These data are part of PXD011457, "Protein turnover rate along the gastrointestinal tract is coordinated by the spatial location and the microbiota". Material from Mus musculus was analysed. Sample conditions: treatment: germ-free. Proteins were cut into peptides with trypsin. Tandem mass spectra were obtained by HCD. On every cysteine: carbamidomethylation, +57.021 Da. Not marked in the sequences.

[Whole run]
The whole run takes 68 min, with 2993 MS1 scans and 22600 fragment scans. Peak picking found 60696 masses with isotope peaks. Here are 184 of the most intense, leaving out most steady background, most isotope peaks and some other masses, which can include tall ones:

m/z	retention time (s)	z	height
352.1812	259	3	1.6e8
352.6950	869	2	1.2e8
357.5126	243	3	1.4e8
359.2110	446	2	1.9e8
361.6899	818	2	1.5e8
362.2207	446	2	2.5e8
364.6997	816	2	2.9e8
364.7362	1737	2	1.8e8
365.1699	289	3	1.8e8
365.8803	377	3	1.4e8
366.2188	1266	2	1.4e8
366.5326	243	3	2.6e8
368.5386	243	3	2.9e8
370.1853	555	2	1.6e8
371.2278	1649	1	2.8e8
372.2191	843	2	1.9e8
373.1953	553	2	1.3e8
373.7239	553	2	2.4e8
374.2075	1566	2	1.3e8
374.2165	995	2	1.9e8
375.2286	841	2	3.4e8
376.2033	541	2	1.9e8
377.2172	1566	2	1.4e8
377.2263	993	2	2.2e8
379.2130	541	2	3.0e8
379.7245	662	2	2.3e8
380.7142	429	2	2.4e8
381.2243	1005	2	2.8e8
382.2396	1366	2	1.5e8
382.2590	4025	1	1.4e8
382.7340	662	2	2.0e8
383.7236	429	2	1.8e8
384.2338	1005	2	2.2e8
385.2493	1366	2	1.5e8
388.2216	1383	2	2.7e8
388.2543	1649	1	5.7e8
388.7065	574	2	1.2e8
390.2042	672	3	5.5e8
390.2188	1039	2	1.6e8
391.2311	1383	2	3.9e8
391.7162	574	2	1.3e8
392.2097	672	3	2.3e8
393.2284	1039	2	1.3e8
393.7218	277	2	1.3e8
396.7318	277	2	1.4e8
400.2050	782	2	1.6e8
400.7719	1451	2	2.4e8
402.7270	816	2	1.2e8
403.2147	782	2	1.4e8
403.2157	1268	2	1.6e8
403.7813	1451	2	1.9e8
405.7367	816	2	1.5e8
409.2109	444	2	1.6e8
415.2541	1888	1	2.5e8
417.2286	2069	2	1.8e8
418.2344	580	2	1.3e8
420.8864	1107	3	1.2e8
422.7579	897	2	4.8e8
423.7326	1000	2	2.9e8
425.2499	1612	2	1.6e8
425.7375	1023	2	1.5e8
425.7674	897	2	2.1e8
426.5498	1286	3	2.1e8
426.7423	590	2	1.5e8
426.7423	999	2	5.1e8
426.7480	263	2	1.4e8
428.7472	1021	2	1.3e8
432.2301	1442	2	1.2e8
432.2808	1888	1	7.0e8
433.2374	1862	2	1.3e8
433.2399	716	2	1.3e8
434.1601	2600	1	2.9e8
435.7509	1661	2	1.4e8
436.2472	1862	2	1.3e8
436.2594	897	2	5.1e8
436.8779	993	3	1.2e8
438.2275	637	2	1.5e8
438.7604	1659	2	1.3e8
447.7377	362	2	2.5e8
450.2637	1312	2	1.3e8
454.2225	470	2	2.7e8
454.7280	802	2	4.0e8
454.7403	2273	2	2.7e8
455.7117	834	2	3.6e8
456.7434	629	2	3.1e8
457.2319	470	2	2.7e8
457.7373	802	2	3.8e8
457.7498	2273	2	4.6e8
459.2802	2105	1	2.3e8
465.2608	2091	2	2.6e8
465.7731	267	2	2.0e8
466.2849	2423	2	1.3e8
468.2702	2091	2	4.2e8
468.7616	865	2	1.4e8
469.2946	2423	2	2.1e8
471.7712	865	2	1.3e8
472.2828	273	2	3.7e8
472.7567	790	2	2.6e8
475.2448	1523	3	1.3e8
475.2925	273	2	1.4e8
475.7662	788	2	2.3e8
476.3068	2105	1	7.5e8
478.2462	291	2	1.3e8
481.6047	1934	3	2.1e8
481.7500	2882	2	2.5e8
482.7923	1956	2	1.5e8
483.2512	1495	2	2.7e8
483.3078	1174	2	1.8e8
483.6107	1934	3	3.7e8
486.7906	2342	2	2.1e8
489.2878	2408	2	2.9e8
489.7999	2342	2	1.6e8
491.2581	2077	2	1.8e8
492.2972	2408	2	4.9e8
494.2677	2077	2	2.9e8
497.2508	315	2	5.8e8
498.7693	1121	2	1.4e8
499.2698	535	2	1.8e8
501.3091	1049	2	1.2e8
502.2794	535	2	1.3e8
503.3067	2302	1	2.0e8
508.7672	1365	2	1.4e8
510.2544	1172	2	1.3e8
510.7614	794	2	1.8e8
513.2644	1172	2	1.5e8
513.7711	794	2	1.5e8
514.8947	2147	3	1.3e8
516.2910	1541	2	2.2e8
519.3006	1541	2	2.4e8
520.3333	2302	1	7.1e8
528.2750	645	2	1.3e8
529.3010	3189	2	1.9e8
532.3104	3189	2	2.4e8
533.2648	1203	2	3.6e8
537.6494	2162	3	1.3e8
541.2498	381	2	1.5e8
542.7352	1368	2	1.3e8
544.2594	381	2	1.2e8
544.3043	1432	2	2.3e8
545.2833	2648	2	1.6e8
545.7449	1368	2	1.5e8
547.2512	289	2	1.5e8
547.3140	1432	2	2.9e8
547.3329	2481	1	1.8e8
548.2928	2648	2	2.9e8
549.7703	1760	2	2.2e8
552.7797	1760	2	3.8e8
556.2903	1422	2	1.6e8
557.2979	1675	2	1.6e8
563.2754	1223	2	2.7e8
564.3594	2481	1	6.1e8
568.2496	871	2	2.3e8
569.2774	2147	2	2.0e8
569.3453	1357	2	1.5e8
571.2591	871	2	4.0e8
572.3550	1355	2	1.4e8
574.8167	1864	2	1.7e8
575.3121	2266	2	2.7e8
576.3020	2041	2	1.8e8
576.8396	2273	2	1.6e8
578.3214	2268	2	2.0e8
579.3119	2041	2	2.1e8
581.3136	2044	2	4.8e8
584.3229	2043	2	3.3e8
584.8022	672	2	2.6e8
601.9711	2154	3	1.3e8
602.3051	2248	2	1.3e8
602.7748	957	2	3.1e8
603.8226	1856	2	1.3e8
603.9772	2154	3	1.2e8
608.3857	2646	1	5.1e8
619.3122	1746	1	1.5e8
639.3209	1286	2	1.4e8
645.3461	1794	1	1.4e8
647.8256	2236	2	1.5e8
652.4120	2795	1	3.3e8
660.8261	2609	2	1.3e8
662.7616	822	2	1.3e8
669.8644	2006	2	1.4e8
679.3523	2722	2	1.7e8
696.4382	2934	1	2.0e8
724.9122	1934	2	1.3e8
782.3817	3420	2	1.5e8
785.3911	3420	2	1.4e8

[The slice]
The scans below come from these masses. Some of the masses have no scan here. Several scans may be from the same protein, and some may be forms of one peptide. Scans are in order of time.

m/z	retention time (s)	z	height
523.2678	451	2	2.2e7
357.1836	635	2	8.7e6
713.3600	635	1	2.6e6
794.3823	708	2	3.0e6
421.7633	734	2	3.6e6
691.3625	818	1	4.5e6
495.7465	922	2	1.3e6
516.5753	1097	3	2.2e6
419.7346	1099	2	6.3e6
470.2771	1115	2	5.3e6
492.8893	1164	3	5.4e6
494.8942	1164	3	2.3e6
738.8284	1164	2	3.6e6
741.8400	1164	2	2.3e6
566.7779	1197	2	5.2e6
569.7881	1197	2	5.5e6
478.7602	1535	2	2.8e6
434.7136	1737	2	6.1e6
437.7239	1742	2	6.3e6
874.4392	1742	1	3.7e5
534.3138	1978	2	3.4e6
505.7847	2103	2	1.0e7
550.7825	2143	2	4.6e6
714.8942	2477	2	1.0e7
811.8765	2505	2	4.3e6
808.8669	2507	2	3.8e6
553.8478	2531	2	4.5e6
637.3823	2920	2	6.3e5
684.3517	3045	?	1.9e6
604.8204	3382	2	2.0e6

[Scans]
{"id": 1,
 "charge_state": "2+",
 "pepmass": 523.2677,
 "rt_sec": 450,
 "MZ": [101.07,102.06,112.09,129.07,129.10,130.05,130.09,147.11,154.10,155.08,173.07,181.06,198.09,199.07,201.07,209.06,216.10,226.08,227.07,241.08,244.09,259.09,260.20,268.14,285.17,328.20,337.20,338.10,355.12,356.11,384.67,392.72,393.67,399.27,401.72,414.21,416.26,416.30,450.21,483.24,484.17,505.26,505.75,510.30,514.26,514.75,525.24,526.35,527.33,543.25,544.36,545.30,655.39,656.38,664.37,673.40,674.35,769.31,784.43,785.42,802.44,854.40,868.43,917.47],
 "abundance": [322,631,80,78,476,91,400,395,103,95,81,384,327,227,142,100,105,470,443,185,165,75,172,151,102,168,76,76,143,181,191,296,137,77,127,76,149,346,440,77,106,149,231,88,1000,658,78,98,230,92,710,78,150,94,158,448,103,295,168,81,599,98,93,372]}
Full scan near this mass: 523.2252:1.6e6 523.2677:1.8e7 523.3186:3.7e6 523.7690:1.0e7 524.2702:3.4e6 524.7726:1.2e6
Rank 1: QDEEQRLK, firm
From: Calreticulin (Calr, P14211)
Peak annotations:
mz,ion
147.11,y1
260.20,y2
416.30,y3
544.36,y4
673.40,y5
337.20,y5²⁺
802.44,y6
401.72,y6²⁺
917.47,y7
244.09,b2
393.67,b6²⁺
450.21,b7²⁺
129.10,y1-H2O
130.09,y1-NH3
399.27,y3-NH3
526.35,y4-H2O
527.33,y4-NH3
655.39,y5-H2O
328.20,y5-H2O²⁺
784.43,y6-H2O
785.42,y6-NH3
392.72,y6-H2O²⁺
226.08,b2-H2O
227.07,b2-NH3
355.12,b3-H2O
356.11,b3-NH3
484.17,b4-H2O
769.31,b6-NH3
384.67,b6-H2O²⁺
101.07,a1
216.10,a2
514.26,precursor-H2O²⁺
514.75,precursor-NH3²⁺
241.08,internal-EE-H2O
259.09,internal-EE
285.17,internal-QR
414.21,internal-EQR
543.25,internal-EEQR
102.06,E immonium
112.09,R-NH3 immonium

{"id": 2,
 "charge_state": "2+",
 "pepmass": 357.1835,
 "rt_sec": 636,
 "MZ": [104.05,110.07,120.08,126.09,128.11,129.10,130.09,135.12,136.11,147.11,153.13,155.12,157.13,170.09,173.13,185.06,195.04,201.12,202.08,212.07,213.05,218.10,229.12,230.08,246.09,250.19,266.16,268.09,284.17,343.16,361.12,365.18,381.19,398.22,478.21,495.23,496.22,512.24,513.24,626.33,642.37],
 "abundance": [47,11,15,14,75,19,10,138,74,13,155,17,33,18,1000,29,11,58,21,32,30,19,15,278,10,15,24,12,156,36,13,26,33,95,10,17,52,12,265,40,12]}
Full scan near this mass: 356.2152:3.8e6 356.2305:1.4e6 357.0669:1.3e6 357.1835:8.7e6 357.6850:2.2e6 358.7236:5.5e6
Rank 1: DLSGGMK(+6.02), firm
From: ATP-binding cassette transporter sub-family A member 14 (Abca14, Q6XBG3)
Peak annotations:
mz,ion
153.13,y1
284.17,y2
398.22,y4
229.12,b2
135.12,y1-H2O
136.11,y1-NH3
266.16,y2-H2O
381.19,y4-NH3
201.12,a2
202.08,internal-SGG
246.09,internal-GGM
104.05,M immonium

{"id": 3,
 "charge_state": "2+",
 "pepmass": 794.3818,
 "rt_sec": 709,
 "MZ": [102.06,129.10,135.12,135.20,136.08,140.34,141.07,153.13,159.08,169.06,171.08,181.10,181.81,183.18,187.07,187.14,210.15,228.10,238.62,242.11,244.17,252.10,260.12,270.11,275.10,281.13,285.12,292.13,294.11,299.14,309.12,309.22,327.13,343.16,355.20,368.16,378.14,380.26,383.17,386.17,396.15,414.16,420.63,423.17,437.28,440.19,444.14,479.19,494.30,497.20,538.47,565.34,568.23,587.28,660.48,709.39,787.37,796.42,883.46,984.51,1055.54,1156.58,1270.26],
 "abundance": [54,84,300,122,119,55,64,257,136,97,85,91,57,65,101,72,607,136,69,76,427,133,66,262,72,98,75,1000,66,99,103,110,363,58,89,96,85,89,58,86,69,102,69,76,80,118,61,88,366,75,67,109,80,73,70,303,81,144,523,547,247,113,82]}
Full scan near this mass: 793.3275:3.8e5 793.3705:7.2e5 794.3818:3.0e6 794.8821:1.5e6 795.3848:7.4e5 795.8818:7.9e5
Rank 1: EGTGSTATSSGSAGGAVGK(+6.02), firm
From: Eukaryotic translation initiation factor 3 subunit H (Eif3h, Q91WK2)
Peak annotations:
mz,ion
153.13,y1
210.15,y2
309.22,y3
380.26,y4
437.28,y5
494.30,y6
565.34,y7
709.39,y9
355.20,y9²⁺
796.42,y10
883.46,y11
984.51,y12
1055.54,y13
1156.58,y14
187.07,b2
135.12,y1-H2O
169.06,b2-H2O
270.11,b3-H2O
327.13,b4-H2O
414.16,b5-H2O
102.06,a1
159.08,a2
260.12,a3

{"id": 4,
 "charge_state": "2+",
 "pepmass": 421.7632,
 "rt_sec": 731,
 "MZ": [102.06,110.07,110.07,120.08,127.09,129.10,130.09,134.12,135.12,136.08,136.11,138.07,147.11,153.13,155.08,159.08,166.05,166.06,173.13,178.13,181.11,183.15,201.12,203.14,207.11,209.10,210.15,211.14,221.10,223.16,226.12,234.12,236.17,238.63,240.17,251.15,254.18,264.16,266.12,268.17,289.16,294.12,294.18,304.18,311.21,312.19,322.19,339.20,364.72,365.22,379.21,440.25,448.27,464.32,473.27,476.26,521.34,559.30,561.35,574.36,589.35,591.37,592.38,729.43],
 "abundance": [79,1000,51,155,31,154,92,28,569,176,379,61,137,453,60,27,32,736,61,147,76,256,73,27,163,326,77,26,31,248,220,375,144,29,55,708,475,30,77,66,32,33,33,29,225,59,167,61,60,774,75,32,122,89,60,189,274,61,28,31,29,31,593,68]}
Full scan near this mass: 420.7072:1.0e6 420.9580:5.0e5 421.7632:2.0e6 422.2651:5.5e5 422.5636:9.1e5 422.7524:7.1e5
Rank 1: IHAGPITK(+6.02), firm
From: 26S proteasome regulatory subunit 10B (Psmc6, P62334)
Peak annotations:
mz,ion
153.13,y1
254.18,y2
464.32,y4
521.34,y5
592.38,y6
729.43,y7
365.22,y7²⁺
251.15,b2
322.19,b3
379.21,b4
476.26,b5
238.63,b5²⁺
589.35,b6
135.12,y1-H2O
136.11,y1-NH3
236.17,y2-H2O
574.36,y6-H2O
304.18,b3-H2O
223.16,a2
448.27,a5
561.35,a6
127.09,internal-GP-CO
155.08,internal-GP
181.11,internal-HA-CO
183.15,internal-PI-CO
209.10,internal-HA
211.14,internal-PI
226.12,internal-AGP
266.12,internal-HAG
268.17,internal-GPI
294.18,internal-PIT-H2O
312.19,internal-PIT
339.20,internal-AGPI
110.07,H immonium

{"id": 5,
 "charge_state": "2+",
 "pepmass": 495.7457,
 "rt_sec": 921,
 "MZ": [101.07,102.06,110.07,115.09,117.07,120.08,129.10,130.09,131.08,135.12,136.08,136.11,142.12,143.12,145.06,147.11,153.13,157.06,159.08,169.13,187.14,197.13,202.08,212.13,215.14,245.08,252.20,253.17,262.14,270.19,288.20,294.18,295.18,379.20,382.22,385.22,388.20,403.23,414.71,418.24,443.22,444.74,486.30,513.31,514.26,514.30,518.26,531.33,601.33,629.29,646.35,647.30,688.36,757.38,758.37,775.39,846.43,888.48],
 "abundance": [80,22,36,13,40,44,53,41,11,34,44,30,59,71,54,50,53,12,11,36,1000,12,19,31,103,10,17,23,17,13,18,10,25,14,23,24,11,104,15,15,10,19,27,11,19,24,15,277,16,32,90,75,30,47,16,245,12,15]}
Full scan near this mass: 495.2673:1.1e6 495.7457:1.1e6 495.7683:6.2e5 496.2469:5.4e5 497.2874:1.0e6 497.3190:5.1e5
Rank 1: SGGTSDSFVK(+6.02), good
From: Synaptotagmin-like protein 4 (Sytl4, Q9R0Q1) (or a close relative)
Peak annotations:
mz,ion
153.13,y1
252.20,y2
486.30,y4
601.33,y5
688.36,y6
846.43,y8
145.06,b2
202.08,b3
135.12,y1-H2O
136.11,y1-NH3
414.71,y8-H2O²⁺
443.22,y9-H2O²⁺
117.07,a2
120.08,F immonium

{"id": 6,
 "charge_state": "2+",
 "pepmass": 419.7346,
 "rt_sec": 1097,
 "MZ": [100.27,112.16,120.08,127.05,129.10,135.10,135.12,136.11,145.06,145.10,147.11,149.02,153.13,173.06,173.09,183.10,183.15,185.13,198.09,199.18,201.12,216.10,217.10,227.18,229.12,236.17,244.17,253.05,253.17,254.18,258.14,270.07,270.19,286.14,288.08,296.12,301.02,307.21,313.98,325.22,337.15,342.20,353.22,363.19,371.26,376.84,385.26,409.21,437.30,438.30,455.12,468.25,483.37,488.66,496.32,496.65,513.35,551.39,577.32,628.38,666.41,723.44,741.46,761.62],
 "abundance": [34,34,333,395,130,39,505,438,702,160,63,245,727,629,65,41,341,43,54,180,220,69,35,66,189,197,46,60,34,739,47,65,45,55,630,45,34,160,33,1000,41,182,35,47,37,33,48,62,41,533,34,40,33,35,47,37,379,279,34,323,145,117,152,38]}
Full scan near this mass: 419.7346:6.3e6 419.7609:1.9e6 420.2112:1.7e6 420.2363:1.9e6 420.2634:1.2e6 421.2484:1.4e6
Rank 1: DGDLIATK(+6.02), firm
From: Calumenin (Calu, O35887)
Peak annotations:
mz,ion
153.13,y1
254.18,y2
325.22,y3
438.30,y4
551.39,y5
666.41,y6
723.44,y7
173.06,b2
288.08,b3
135.12,y1-H2O
136.11,y1-NH3
236.17,y2-H2O
307.21,y3-H2O
353.22,y7-H2O²⁺
270.07,b3-H2O
145.06,a2
145.10,internal-AT-CO
173.09,internal-AT
185.13,internal-IA
199.18,internal-LI-CO
201.12,internal-DL-CO
227.18,internal-LI
229.12,internal-DL
286.14,internal-GDL
342.20,internal-DLI

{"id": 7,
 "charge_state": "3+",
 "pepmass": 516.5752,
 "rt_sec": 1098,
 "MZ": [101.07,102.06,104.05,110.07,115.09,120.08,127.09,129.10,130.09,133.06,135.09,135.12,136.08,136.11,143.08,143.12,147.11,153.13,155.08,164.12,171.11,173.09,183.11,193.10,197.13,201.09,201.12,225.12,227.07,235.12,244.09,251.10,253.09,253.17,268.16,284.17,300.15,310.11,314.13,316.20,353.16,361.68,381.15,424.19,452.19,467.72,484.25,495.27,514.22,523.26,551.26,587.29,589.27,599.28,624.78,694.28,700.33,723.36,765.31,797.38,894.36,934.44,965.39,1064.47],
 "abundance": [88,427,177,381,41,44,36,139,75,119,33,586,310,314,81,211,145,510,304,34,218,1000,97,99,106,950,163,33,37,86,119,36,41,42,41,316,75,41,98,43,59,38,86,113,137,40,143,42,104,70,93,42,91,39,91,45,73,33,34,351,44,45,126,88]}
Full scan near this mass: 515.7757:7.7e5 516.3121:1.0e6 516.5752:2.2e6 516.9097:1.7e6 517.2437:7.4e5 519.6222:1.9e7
Rank 1: AEVAAGDHPTDAEMK(+6.02), firm
From: Peptidyl-prolyl cis-trans isomerase FKBP4 (Fkbp4, P30416)
Peak annotations:
mz,ion
153.13,y1
284.17,y2
484.25,y4
599.28,y5
700.33,y6
797.38,y7
934.44,y8
467.72,y8²⁺
589.27,y11²⁺
624.78,y12²⁺
201.09,b2
300.15,b3
1064.47,b11
135.12,y1-H2O
136.11,y1-NH3
173.09,a2
115.09,internal-AA-CO
143.08,internal-AA
143.12,internal-VA-CO
171.11,internal-VA
235.12,internal-HP
244.09,internal-AGD
253.09,internal-DH
310.11,internal-GDH
314.13,internal-PTD
381.15,internal-AGDH
514.22,internal-PTDAE
102.06,E immonium
104.05,M immonium
110.07,H immonium

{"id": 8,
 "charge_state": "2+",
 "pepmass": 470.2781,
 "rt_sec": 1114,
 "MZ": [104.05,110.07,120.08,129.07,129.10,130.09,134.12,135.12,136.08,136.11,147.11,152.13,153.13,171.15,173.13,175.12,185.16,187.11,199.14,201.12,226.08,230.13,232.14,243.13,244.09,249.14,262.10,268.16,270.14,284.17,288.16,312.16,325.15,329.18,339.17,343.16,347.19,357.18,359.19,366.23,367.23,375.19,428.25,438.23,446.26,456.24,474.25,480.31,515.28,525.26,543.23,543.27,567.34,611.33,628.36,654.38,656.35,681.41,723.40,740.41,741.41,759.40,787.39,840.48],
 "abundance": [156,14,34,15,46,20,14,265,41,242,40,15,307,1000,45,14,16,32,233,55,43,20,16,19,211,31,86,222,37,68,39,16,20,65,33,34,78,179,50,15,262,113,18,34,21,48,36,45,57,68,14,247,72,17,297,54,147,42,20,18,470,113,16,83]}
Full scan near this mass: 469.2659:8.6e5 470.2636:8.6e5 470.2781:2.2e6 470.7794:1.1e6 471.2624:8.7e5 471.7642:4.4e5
Rank 1: VVSSSIVDK(+6.02), firm
From: 26S proteasome regulatory subunit 10B (Psmc6, P62334)
Peak annotations:
mz,ion
153.13,y1
268.16,y2
367.23,y3
480.31,y4
567.34,y5
284.17,y5²⁺
654.38,y6
741.41,y7
840.48,y8
199.14,b2
135.12,y1-H2O
136.11,y1-NH3
723.40,y7-H2O
171.15,a2
173.13,internal-SI-CO
187.11,internal-VS
201.12,internal-SI
244.09,internal-SSS-H2O
262.10,internal-SSS
270.14,internal-SSI-H2O
288.16,internal-SSI
375.19,internal-SSSI

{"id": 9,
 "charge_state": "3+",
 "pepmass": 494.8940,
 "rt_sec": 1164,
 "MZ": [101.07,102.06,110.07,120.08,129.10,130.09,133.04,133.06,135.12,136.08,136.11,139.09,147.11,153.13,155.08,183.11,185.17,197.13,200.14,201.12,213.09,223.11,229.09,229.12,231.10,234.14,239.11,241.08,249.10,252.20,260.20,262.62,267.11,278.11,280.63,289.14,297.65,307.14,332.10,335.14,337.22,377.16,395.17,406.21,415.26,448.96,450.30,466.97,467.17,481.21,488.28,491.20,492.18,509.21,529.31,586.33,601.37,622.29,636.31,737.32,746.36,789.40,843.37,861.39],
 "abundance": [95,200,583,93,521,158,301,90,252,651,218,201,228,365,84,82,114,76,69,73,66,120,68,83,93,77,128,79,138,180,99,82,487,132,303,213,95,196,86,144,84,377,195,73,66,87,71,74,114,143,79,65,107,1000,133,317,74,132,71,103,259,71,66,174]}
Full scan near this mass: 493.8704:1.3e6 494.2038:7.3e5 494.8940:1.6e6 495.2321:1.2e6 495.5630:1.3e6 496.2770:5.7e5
Rank 1: HEQNIDCGGGYVK(+6.02), firm
From: Calreticulin (Calr, P14211)
Peak annotations:
mz,ion
153.13,y1
252.20,y2
415.26,y3
529.31,y5
586.33,y6
746.36,y7
861.39,y8
267.11,b2
395.17,b3
509.21,b4
622.29,b5
737.32,b6
135.12,y1-H2O
136.11,y1-NH3
843.37,y8-H2O
249.10,b2-H2O
377.16,b3-H2O
491.20,b4-H2O
492.18,b4-NH3
239.11,a2
481.21,a4
201.12,internal-ID-CO
229.12,internal-ID
278.11,internal-GGY
332.10,internal-CGGG
335.14,internal-GGGY
101.07,Q immonium
102.06,E immonium
110.07,H immonium
133.04,C(cam) immonium
136.08,Y immonium

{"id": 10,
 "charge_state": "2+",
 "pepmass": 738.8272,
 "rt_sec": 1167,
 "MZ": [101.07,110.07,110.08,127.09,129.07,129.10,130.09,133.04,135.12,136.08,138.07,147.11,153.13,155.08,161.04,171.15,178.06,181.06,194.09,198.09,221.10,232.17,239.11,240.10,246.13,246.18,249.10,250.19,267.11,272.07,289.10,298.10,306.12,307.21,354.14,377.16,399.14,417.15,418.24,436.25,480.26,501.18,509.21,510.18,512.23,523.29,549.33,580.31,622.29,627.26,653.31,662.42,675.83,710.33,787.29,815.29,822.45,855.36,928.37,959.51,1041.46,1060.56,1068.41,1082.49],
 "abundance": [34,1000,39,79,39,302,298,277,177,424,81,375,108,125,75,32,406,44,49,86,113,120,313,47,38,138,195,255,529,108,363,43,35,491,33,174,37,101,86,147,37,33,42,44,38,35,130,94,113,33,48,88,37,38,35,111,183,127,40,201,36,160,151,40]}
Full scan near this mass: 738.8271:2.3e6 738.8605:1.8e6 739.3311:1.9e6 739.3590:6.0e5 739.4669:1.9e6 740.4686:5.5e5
Compared with scan 9, this peptide measures about 6.02 Da lighter. The peaks in common include scan 9's b2, b4 and b5. Moved by the same mass: scan 9's y1 to 147.11, y2 to 246.18, y5 to 523.29, y6 to 580.31, y8 to 855.36.
Rank 1: HEQNIDCGGGYVK, good
From: Calreticulin (Calr, P14211)
Peak annotations:
mz,ion
147.11,y1
246.18,y2
523.29,y5
580.31,y6
855.36,y8
1082.49,y10
267.11,b2
509.21,b4
622.29,b5
1068.41,b10
129.10,y1-H2O
130.09,y1-NH3
249.10,b2-H2O
377.16,b3-H2O
239.11,a2
101.07,Q immonium
110.07,H immonium
133.04,C(cam) immonium
136.08,Y immonium

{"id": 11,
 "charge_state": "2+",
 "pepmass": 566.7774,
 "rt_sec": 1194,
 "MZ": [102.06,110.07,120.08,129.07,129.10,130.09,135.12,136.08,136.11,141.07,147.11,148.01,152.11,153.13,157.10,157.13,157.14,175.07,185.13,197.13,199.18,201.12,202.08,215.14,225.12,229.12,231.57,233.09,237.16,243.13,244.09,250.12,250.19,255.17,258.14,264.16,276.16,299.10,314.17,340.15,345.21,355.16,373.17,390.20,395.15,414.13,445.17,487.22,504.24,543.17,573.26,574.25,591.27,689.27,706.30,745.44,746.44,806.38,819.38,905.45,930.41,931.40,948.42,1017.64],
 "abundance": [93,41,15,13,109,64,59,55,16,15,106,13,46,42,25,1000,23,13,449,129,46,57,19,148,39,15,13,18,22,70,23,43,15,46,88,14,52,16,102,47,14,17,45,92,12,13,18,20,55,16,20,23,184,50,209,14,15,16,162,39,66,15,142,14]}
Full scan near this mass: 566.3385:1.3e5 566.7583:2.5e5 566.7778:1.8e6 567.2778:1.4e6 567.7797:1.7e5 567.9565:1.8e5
Rank 1: ALELDSNNEK, firm
From: Peptidyl-prolyl cis-trans isomerase FKBP4 (Fkbp4, P30416)
Peak annotations:
mz,ion
147.11,y1
276.16,y2
390.20,y3
504.24,y4
591.27,y5
706.30,y6
819.38,y7
948.42,y8
185.13,b2
314.17,b3
129.10,y1-H2O
130.09,y1-NH3
258.14,y2-H2O
373.17,y3-NH3
487.22,y4-NH3
573.26,y5-H2O
574.25,y5-NH3
689.27,y6-NH3
930.41,y8-H2O
931.40,y8-NH3
157.13,a2
201.12,internal-LD-CO
202.08,internal-SN
215.14,internal-LE-CO
225.12,internal-LE-H2O
229.12,internal-LD
243.13,internal-LE
244.09,internal-NE
445.17,internal-SNNE
102.06,E immonium

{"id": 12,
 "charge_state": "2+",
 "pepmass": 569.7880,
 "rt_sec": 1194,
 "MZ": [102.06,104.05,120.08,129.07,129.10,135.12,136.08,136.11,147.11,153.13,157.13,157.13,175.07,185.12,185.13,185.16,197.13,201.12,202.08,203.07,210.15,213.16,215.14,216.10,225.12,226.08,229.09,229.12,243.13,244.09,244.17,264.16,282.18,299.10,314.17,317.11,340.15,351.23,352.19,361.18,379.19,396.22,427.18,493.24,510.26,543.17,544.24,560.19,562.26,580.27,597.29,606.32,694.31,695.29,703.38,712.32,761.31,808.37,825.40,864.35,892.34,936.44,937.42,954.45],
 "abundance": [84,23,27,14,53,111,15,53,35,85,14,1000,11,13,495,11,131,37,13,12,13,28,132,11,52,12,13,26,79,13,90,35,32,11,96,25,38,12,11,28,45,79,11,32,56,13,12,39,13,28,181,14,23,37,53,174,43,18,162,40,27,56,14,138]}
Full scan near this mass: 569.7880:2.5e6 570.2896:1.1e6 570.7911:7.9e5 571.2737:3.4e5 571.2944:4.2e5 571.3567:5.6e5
Relative to scan 11, the neutral mass is about 6.02 Da heavier. Shared peaks include that scan's b2 and b3. Moved by the same mass: scan 11's y1 to 153.13, y2 to 282.18, y3 to 396.22, y4 to 510.26, y5 to 597.29.
Rank 1: ALELDSNNEK(+6.02), firm
From: Peptidyl-prolyl cis-trans isomerase FKBP4 (Fkbp4, P30416)
Peak annotations:
mz,ion
153.13,y1
282.18,y2
396.22,y3
510.26,y4
597.29,y5
712.32,y6
825.40,y7
954.45,y8
185.13,b2
314.17,b3
135.12,y1-H2O
136.11,y1-NH3
264.16,y2-H2O
379.19,y3-NH3
493.24,y4-NH3
580.27,y5-NH3
694.31,y6-H2O
695.29,y6-NH3
808.37,y7-NH3
936.44,y8-H2O
937.42,y8-NH3
157.13,a2
175.07,internal-DS-CO
201.12,internal-LD-CO
202.08,internal-SN
203.07,internal-DS
215.14,internal-LE-CO
216.10,internal-NE-CO
225.12,internal-LE-H2O
226.08,internal-NE-H2O
229.09,internal-NN
229.12,internal-LD
243.13,internal-LE
244.09,internal-NE
299.10,internal-DSN-H2O
317.11,internal-DSN
102.06,E immonium

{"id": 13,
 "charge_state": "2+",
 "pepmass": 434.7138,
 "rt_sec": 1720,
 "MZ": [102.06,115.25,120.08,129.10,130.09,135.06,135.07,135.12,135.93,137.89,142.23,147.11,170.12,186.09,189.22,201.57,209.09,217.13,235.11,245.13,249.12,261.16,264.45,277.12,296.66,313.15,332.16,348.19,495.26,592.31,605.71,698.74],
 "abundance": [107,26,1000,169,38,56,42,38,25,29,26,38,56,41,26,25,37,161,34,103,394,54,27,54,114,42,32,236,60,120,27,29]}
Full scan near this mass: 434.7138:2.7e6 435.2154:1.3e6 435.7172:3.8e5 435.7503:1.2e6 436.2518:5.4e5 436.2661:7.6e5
Rank 1: FEPFSNK, firm
From: Calreticulin (Calr, P14211)
Peak annotations:
mz,ion
147.11,y1
261.16,y2
348.19,y3
495.26,y4
592.31,y5
296.66,y5²⁺
277.12,b2
129.10,y1-H2O
130.09,y1-NH3
249.12,a2
217.13,internal-PF-CO
235.11,internal-FS
245.13,internal-PF
332.16,internal-PFS
102.06,E immonium
120.08,F immonium

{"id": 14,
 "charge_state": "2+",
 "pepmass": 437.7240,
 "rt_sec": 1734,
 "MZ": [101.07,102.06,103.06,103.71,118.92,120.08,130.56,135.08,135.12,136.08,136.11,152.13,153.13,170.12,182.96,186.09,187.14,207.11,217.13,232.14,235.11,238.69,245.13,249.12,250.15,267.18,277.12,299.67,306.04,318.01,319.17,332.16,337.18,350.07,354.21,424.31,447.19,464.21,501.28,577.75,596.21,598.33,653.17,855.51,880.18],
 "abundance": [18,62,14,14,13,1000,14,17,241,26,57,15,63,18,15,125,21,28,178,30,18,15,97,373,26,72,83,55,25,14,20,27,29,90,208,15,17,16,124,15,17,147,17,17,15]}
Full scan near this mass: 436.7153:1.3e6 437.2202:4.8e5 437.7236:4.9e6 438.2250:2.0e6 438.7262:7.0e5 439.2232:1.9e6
Relative to scan 13, the neutral mass is about 6.02 Da heavier. The peaks in common include that scan's b2. Moved by the same mass: that scan's y1 to 153.13, y2 to 267.18, y3 to 354.21, y4 to 501.28, y5 to 598.33.
Rank 1: FEPFSNK(+6.02), firm
From: Calreticulin (Calr, P14211)
Peak annotations:
mz,ion
153.13,y1
267.18,y2
354.21,y3
501.28,y4
598.33,y5
299.67,y5²⁺
277.12,b2
135.12,y1-H2O
136.11,y1-NH3
250.15,y2-NH3
337.18,y3-NH3
249.12,a2
207.11,internal-FS-CO
217.13,internal-PF-CO
235.11,internal-FS
245.13,internal-PF
332.16,internal-PFS
102.06,E immonium
120.08,F immonium

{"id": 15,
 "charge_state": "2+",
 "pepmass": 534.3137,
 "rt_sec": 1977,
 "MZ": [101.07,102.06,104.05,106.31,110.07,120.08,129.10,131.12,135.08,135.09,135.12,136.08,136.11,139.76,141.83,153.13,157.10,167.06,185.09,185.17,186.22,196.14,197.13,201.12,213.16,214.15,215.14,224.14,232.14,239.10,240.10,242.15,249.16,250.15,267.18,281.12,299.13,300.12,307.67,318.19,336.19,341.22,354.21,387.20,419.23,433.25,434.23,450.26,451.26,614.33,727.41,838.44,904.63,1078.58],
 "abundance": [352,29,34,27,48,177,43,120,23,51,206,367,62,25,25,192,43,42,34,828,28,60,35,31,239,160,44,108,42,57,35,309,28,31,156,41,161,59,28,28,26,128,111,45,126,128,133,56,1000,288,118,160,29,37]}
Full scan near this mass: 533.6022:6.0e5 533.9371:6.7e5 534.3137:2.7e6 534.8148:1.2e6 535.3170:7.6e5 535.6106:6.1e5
Rank 1: VLQLYPSNK(+6.02), firm
From: Peptidyl-prolyl cis-trans isomerase FKBP4 (Fkbp4, P30416)
Peak annotations:
mz,ion
153.13,y1
267.18,y2
354.21,y3
451.26,y4
614.33,y5
307.67,y5²⁺
727.41,y6
213.16,b2
341.22,b3
135.12,y1-H2O
136.11,y1-NH3
250.15,y2-NH3
433.25,y4-H2O
434.23,y4-NH3
838.44,y7-NH3
419.23,y7-H2O²⁺
185.17,a2
157.10,internal-PS-CO
185.09,internal-PS
214.15,internal-LQ-CO
242.15,internal-LQ
281.12,internal-PSN-H2O
299.13,internal-PSN
101.07,Q immonium
136.08,Y immonium

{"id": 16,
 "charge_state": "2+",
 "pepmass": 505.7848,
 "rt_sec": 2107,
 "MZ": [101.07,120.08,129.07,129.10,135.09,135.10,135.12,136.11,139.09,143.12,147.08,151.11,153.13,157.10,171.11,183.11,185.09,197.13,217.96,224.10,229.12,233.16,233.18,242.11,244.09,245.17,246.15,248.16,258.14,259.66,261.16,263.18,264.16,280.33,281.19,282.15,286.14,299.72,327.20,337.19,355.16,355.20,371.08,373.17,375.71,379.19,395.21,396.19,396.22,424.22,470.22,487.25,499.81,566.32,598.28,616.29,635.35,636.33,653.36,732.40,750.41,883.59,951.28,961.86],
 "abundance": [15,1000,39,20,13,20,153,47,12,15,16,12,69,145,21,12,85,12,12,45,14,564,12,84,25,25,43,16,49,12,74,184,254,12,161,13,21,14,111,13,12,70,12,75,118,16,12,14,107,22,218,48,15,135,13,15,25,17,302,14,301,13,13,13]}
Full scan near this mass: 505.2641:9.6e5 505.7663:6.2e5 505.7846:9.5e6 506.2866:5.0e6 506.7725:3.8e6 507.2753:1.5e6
Rank 1: LFPSGLDQK(+6.02), firm
From: Calreticulin (Calr, P14211)
Peak annotations:
mz,ion
153.13,y1
281.19,y2
396.22,y3
566.32,y5
653.36,y6
750.41,y7
375.71,y7²⁺
261.16,b2
135.12,y1-H2O
136.11,y1-NH3
263.18,y2-H2O
264.16,y2-NH3
379.19,y3-NH3
635.35,y6-H2O
636.33,y6-NH3
732.40,y7-H2O
233.16,a2
143.12,internal-GL-CO
157.10,internal-PS-CO
171.11,internal-GL
185.09,internal-PS
224.10,internal-PSG-H2O
229.12,internal-LD
242.11,internal-PSG
244.09,internal-DQ
258.14,internal-SGL
286.14,internal-GLD
355.20,internal-PSGL
373.17,internal-SGLD
470.22,internal-PSGLD
598.28,internal-PSGLDQ
101.07,Q immonium
120.08,F immonium

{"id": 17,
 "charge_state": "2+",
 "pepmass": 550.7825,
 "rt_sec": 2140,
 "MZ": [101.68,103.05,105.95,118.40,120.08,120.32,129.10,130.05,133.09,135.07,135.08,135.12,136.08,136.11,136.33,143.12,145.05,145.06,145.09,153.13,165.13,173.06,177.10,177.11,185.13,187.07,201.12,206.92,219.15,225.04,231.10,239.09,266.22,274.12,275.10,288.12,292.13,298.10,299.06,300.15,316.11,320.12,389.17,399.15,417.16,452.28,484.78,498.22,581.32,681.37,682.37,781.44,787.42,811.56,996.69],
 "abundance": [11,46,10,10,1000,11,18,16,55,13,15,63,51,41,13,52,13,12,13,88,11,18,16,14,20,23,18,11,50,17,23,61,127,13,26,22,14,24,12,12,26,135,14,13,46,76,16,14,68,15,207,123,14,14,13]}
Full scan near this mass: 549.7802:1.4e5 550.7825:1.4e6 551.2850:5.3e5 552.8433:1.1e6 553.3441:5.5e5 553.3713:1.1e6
Rank 1: DGFVTEGELK(+6.02), firm
From: a variant or close relative of Calumenin (Calu, O35887)
Peak annotations:
mz,ion
153.13,y1
266.22,y2
452.28,y4
581.32,y5
682.37,y6
781.44,y7
173.06,b2
320.12,b3
135.12,y1-H2O
136.11,y1-NH3
145.06,a2
292.13,a3
187.07,internal-EG
201.12,internal-VT
231.10,internal-TE
288.12,internal-TEG
298.10,internal-EGE-H2O
300.15,internal-GEL
316.11,internal-EGE
417.16,internal-TEGE
120.08,F immonium

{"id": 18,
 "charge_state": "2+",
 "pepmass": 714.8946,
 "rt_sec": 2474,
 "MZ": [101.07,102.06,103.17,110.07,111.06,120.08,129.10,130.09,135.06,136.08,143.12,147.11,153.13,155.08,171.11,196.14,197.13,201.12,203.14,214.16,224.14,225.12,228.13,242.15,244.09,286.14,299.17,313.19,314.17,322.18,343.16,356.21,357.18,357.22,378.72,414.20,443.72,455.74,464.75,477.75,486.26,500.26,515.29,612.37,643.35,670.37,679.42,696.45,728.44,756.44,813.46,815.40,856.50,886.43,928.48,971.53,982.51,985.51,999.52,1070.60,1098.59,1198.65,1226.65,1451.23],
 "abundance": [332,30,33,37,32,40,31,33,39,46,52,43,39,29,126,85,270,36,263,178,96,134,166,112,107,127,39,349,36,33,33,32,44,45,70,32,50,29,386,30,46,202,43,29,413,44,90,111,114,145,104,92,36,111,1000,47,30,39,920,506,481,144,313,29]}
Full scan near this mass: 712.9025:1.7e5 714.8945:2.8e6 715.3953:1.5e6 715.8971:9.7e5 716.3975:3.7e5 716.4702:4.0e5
Rank 1: LSRSAQLGDAVQLA, firm
From: Chymotrypsin-like elastase family member 3B (Cela3b, Q9CQ52)
Peak annotations:
mz,ion
203.14,y2
201.12,b2
357.22,b3
515.29,b5
643.35,b6
756.44,b7
378.72,b7²⁺
813.46,b8
928.48,b9
464.75,b9²⁺
999.52,b10
500.26,b10²⁺
1098.59,b11
1226.65,b12
670.37,b13²⁺
313.19,y3-H2O
314.17,y3-NH3
455.74,b9-H2O²⁺
728.44,a7
971.53,a10
1070.60,a11
1198.65,a12
143.12,internal-LG-CO
171.11,internal-LG
214.16,internal-QL-CO
228.13,internal-VQ
242.15,internal-QL
244.09,internal-GDA
286.14,internal-LGD
299.17,internal-QLG
343.16,internal-GDAV
357.18,internal-LGDA
414.20,internal-QLGD
101.07,Q immonium

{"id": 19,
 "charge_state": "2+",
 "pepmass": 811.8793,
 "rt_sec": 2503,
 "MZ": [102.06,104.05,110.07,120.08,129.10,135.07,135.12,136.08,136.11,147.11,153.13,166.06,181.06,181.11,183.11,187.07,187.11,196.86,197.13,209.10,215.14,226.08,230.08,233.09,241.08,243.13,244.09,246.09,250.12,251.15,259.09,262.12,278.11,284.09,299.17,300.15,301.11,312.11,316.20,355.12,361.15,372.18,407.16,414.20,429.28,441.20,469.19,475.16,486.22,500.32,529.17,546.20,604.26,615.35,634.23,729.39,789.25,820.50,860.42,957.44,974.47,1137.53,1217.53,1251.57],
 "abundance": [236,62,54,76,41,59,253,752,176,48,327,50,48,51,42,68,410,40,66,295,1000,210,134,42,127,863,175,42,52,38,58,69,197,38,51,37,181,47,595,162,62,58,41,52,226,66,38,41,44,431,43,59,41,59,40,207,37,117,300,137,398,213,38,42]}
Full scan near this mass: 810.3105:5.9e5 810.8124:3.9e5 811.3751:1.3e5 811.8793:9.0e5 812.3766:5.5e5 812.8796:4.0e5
Rank 1: LEENYNMNDALYK(+6.02), firm
From: Serpin B6 (Serpinb6, Q60854)
Peak annotations:
mz,ion
153.13,y1
316.20,y2
429.28,y3
500.32,y4
615.35,y5
729.39,y6
860.42,y7
974.47,y8
1137.53,y9
1251.57,y10
243.13,b2
372.18,b3
486.22,b4
135.12,y1-H2O
136.11,y1-NH3
299.17,y2-NH3
957.44,y8-NH3
469.19,b4-NH3
215.14,a2
187.07,internal-DA
226.08,internal-EN-H2O
230.08,internal-ND
241.08,internal-EE-H2O
244.09,internal-EN
246.09,internal-NM
250.12,internal-NY-CO
259.09,internal-EE
278.11,internal-NY
300.15,internal-DAL
301.11,internal-NDA
407.16,internal-ENY
414.20,internal-NDAL
475.16,internal-NMND
102.06,E immonium
104.05,M immonium
136.08,Y immonium

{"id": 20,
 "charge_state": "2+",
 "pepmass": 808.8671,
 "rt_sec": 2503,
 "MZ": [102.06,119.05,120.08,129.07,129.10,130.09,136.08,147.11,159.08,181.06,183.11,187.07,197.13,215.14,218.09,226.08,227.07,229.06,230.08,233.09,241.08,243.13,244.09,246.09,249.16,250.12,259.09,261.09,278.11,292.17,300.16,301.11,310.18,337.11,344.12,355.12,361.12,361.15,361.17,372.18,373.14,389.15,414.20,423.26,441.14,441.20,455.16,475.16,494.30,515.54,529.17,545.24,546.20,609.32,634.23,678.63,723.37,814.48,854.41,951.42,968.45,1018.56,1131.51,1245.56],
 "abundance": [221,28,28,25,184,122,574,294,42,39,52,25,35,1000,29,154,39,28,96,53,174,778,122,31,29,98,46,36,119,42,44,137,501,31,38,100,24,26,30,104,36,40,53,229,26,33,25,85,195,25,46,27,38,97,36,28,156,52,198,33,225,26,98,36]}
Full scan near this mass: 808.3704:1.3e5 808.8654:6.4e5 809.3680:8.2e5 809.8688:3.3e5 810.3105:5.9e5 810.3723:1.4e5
Relative to scan 19, the neutral mass is about 6.02 Da lighter. The peaks in common include that scan's b2 and b3. Moved by the same mass: that scan's y1 to 147.11, y2 to 310.18, y3 to 423.26, y4 to 494.30, y5 to 609.32.
Rank 1: LEENYNMNDALYK, firm
From: Serpin B6 (Serpinb6, Q60854)
Peak annotations:
mz,ion
147.11,y1
310.18,y2
423.26,y3
494.30,y4
609.32,y5
723.37,y6
854.41,y7
968.45,y8
1131.51,y9
1245.56,y10
243.13,b2
372.18,b3
129.10,y1-H2O
130.09,y1-NH3
292.17,y2-H2O
951.42,y8-NH3
215.14,a2
159.08,internal-DA-CO
187.07,internal-DA
218.09,internal-NM-CO
226.08,internal-EN-H2O
230.08,internal-ND
241.08,internal-EE-H2O
244.09,internal-EN
246.09,internal-NM
250.12,internal-NY-CO
259.09,internal-EE
278.11,internal-NY
300.16,internal-DAL
301.11,internal-NDA
355.12,internal-EEN-H2O
361.12,internal-MND
373.14,internal-EEN
414.20,internal-NDAL
475.16,internal-NMND
102.06,E immonium
136.08,Y immonium

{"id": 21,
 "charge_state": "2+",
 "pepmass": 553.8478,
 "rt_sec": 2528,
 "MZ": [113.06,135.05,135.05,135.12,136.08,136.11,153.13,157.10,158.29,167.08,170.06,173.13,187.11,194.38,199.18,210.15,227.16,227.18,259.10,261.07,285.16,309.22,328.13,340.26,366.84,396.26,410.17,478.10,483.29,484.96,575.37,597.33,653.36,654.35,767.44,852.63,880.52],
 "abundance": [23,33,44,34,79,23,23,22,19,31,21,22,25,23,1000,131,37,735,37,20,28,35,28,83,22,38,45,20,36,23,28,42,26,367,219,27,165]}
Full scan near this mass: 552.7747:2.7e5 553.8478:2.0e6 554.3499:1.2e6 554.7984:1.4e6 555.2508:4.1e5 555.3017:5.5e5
Rank 1: LLLIGNSSVGK(+6.02), good or LLIIGNSSVGK(+6.02), speculative or ILIIGNSSVGK(+6.02), speculative
I/L variants: identical fragment masses.
From: Ras-related protein Rab-3D (Rab3d, P35276) (or a close relative)
Peak annotations, taking the likeliest candidate:
mz,ion
153.13,y1
210.15,y2
309.22,y3
396.26,y4
483.29,y5
597.33,y6
654.35,y7
767.44,y8
880.52,y9
227.18,b2
340.26,b3
135.12,y1-H2O
136.11,y1-NH3
199.18,a2
157.10,internal-VG
187.11,internal-SV
259.10,internal-GNS
285.16,internal-IGN

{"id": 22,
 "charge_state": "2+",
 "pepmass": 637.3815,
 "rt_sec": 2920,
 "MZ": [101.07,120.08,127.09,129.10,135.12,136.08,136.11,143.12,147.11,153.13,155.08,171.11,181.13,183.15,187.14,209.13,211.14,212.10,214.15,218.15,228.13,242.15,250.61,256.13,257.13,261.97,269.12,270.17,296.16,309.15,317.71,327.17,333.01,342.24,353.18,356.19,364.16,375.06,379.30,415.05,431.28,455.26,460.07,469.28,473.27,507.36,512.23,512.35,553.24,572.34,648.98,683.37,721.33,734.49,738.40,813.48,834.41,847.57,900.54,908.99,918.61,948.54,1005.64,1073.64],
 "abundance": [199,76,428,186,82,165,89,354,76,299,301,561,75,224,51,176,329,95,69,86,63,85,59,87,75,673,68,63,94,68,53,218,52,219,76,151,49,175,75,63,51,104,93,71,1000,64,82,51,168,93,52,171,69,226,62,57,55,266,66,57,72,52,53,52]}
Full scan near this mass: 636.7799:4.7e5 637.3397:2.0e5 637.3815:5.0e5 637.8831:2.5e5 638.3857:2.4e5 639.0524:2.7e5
Rank 1: GPNSALVQQLIK(+6.02), firm
From: Serine/threonine-protein phosphatase 6 regulatory subunit 3 (Ppp6r3, Q922D4)
Peak annotations:
mz,ion
153.13,y1
379.30,y3
507.36,y4
734.49,y6
847.57,y7
918.61,y8
1005.64,y9
155.08,b2
269.12,b3
135.12,y1-H2O
136.11,y1-NH3
127.09,a2
356.19,internal-VQQ
469.28,internal-LVQQ
101.07,Q immonium

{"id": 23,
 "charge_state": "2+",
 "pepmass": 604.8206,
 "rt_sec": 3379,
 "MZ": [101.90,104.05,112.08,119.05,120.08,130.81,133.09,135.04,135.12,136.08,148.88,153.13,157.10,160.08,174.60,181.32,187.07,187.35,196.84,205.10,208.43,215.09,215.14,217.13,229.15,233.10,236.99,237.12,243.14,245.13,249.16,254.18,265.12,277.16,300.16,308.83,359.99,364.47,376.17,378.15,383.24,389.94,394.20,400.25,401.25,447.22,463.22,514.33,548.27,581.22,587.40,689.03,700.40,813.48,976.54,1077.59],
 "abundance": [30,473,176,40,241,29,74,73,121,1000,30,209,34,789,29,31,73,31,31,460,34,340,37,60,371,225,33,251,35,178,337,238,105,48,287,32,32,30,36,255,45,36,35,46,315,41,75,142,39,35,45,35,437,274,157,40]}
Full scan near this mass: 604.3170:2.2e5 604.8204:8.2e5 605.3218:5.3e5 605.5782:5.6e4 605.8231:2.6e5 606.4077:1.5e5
Rank 1: MTYIGEIFTK(+6.02), firm
From: Serpin B6 (Serpinb6, Q60854)
Peak annotations:
mz,ion
153.13,y1
254.18,y2
401.25,y3
514.33,y4
700.40,y6
813.48,y7
976.54,y8
1077.59,y9
233.10,b2
135.12,y1-H2O
383.24,y3-H2O
215.09,b2-H2O
378.15,b3-H2O
205.10,a2
187.07,internal-GE
215.14,internal-EI-CO
237.12,internal-TY-CO
243.14,internal-EI
249.16,internal-YI-CO
265.12,internal-TY
277.16,internal-YI
300.16,internal-IGE
447.22,internal-GEIF
463.22,internal-YIGE
104.05,M immonium
120.08,F immonium
136.08,Y immonium

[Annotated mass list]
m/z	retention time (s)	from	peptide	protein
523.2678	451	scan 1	QDEEQRLK	Calr
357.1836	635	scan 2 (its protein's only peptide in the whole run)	DLSGGMK(+6.02)	Abca14 (rests on one peptide)
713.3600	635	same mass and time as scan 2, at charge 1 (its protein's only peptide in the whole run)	DLSGGMK(+6.02)	Abca14 (rests on one peptide)
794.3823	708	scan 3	EGTGSTATSSGSAGGAVGK(+6.02)	Eif3h
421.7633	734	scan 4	IHAGPITK(+6.02)	Psmc6
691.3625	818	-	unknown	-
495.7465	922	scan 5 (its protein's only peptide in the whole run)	SGGTSDSFVK(+6.02)	Sytl4 (or a close relative) (rests on one peptide)
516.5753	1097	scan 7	AEVAAGDHPTDAEMK(+6.02)	Fkbp4
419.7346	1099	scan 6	DGDLIATK(+6.02)	Calu
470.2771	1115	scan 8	VVSSSIVDK(+6.02)	Psmc6
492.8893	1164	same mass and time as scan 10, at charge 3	HEQNIDCGGGYVK	Calr
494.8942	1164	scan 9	HEQNIDCGGGYVK(+6.02)	Calr
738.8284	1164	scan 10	HEQNIDCGGGYVK	Calr
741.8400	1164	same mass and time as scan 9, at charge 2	HEQNIDCGGGYVK(+6.02)	Calr
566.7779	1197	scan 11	ALELDSNNEK	Fkbp4
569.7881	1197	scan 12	ALELDSNNEK(+6.02)	Fkbp4
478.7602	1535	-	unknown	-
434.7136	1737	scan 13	FEPFSNK	Calr
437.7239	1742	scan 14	FEPFSNK(+6.02)	Calr
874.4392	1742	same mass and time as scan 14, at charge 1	FEPFSNK(+6.02)	Calr
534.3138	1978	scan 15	VLQLYPSNK(+6.02)	Fkbp4
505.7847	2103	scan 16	LFPSGLDQK(+6.02)	Calr
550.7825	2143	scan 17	DGFVTEGELK(+6.02)	a variant or close relative of Calu
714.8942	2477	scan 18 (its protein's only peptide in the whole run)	LSRSAQLGDAVQLA	Cela3b (rests on one peptide)
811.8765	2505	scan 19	LEENYNMNDALYK(+6.02)	Serpinb6
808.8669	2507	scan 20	LEENYNMNDALYK	Serpinb6
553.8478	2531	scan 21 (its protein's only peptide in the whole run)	LLLIGNSSVGK(+6.02)	Rab3d (or a close relative) (rests on one peptide)
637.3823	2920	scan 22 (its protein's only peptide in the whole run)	GPNSALVQQLIK(+6.02)	Ppp6r3 (rests on one peptide)
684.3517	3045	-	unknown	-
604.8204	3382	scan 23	MTYIGEIFTK(+6.02)	Serpinb6

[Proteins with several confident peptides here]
- Scans 1, 9, 10, 13, 14 and 16: 4 peptides of Calreticulin (Calr, P14211). These scans cover residues 81-87, 99-120 and 361-368 of its 416 residues.
- Scans 4 and 8: 2 peptides of 26S proteasome regulatory subunit 10B (Psmc6, P62334). These scans cover residues 198-206 and 315-322 of its 389 residues.
- Scans 6 and 17: 2 peptides of Calumenin (Calu, O35887) or of its close relatives.
- Scans 7, 11, 12 and 15: 3 peptides of Peptidyl-prolyl cis-trans isomerase FKBP4 (Fkbp4, P30416). These scans cover residues 345-354, 379-387 and 427-441 of its 458 residues.
- Scans 19, 20 and 23: 2 peptides of Serpin B6 (Serpinb6, Q60854). These scans cover residues 210-219 and 278-290 of its 378 residues.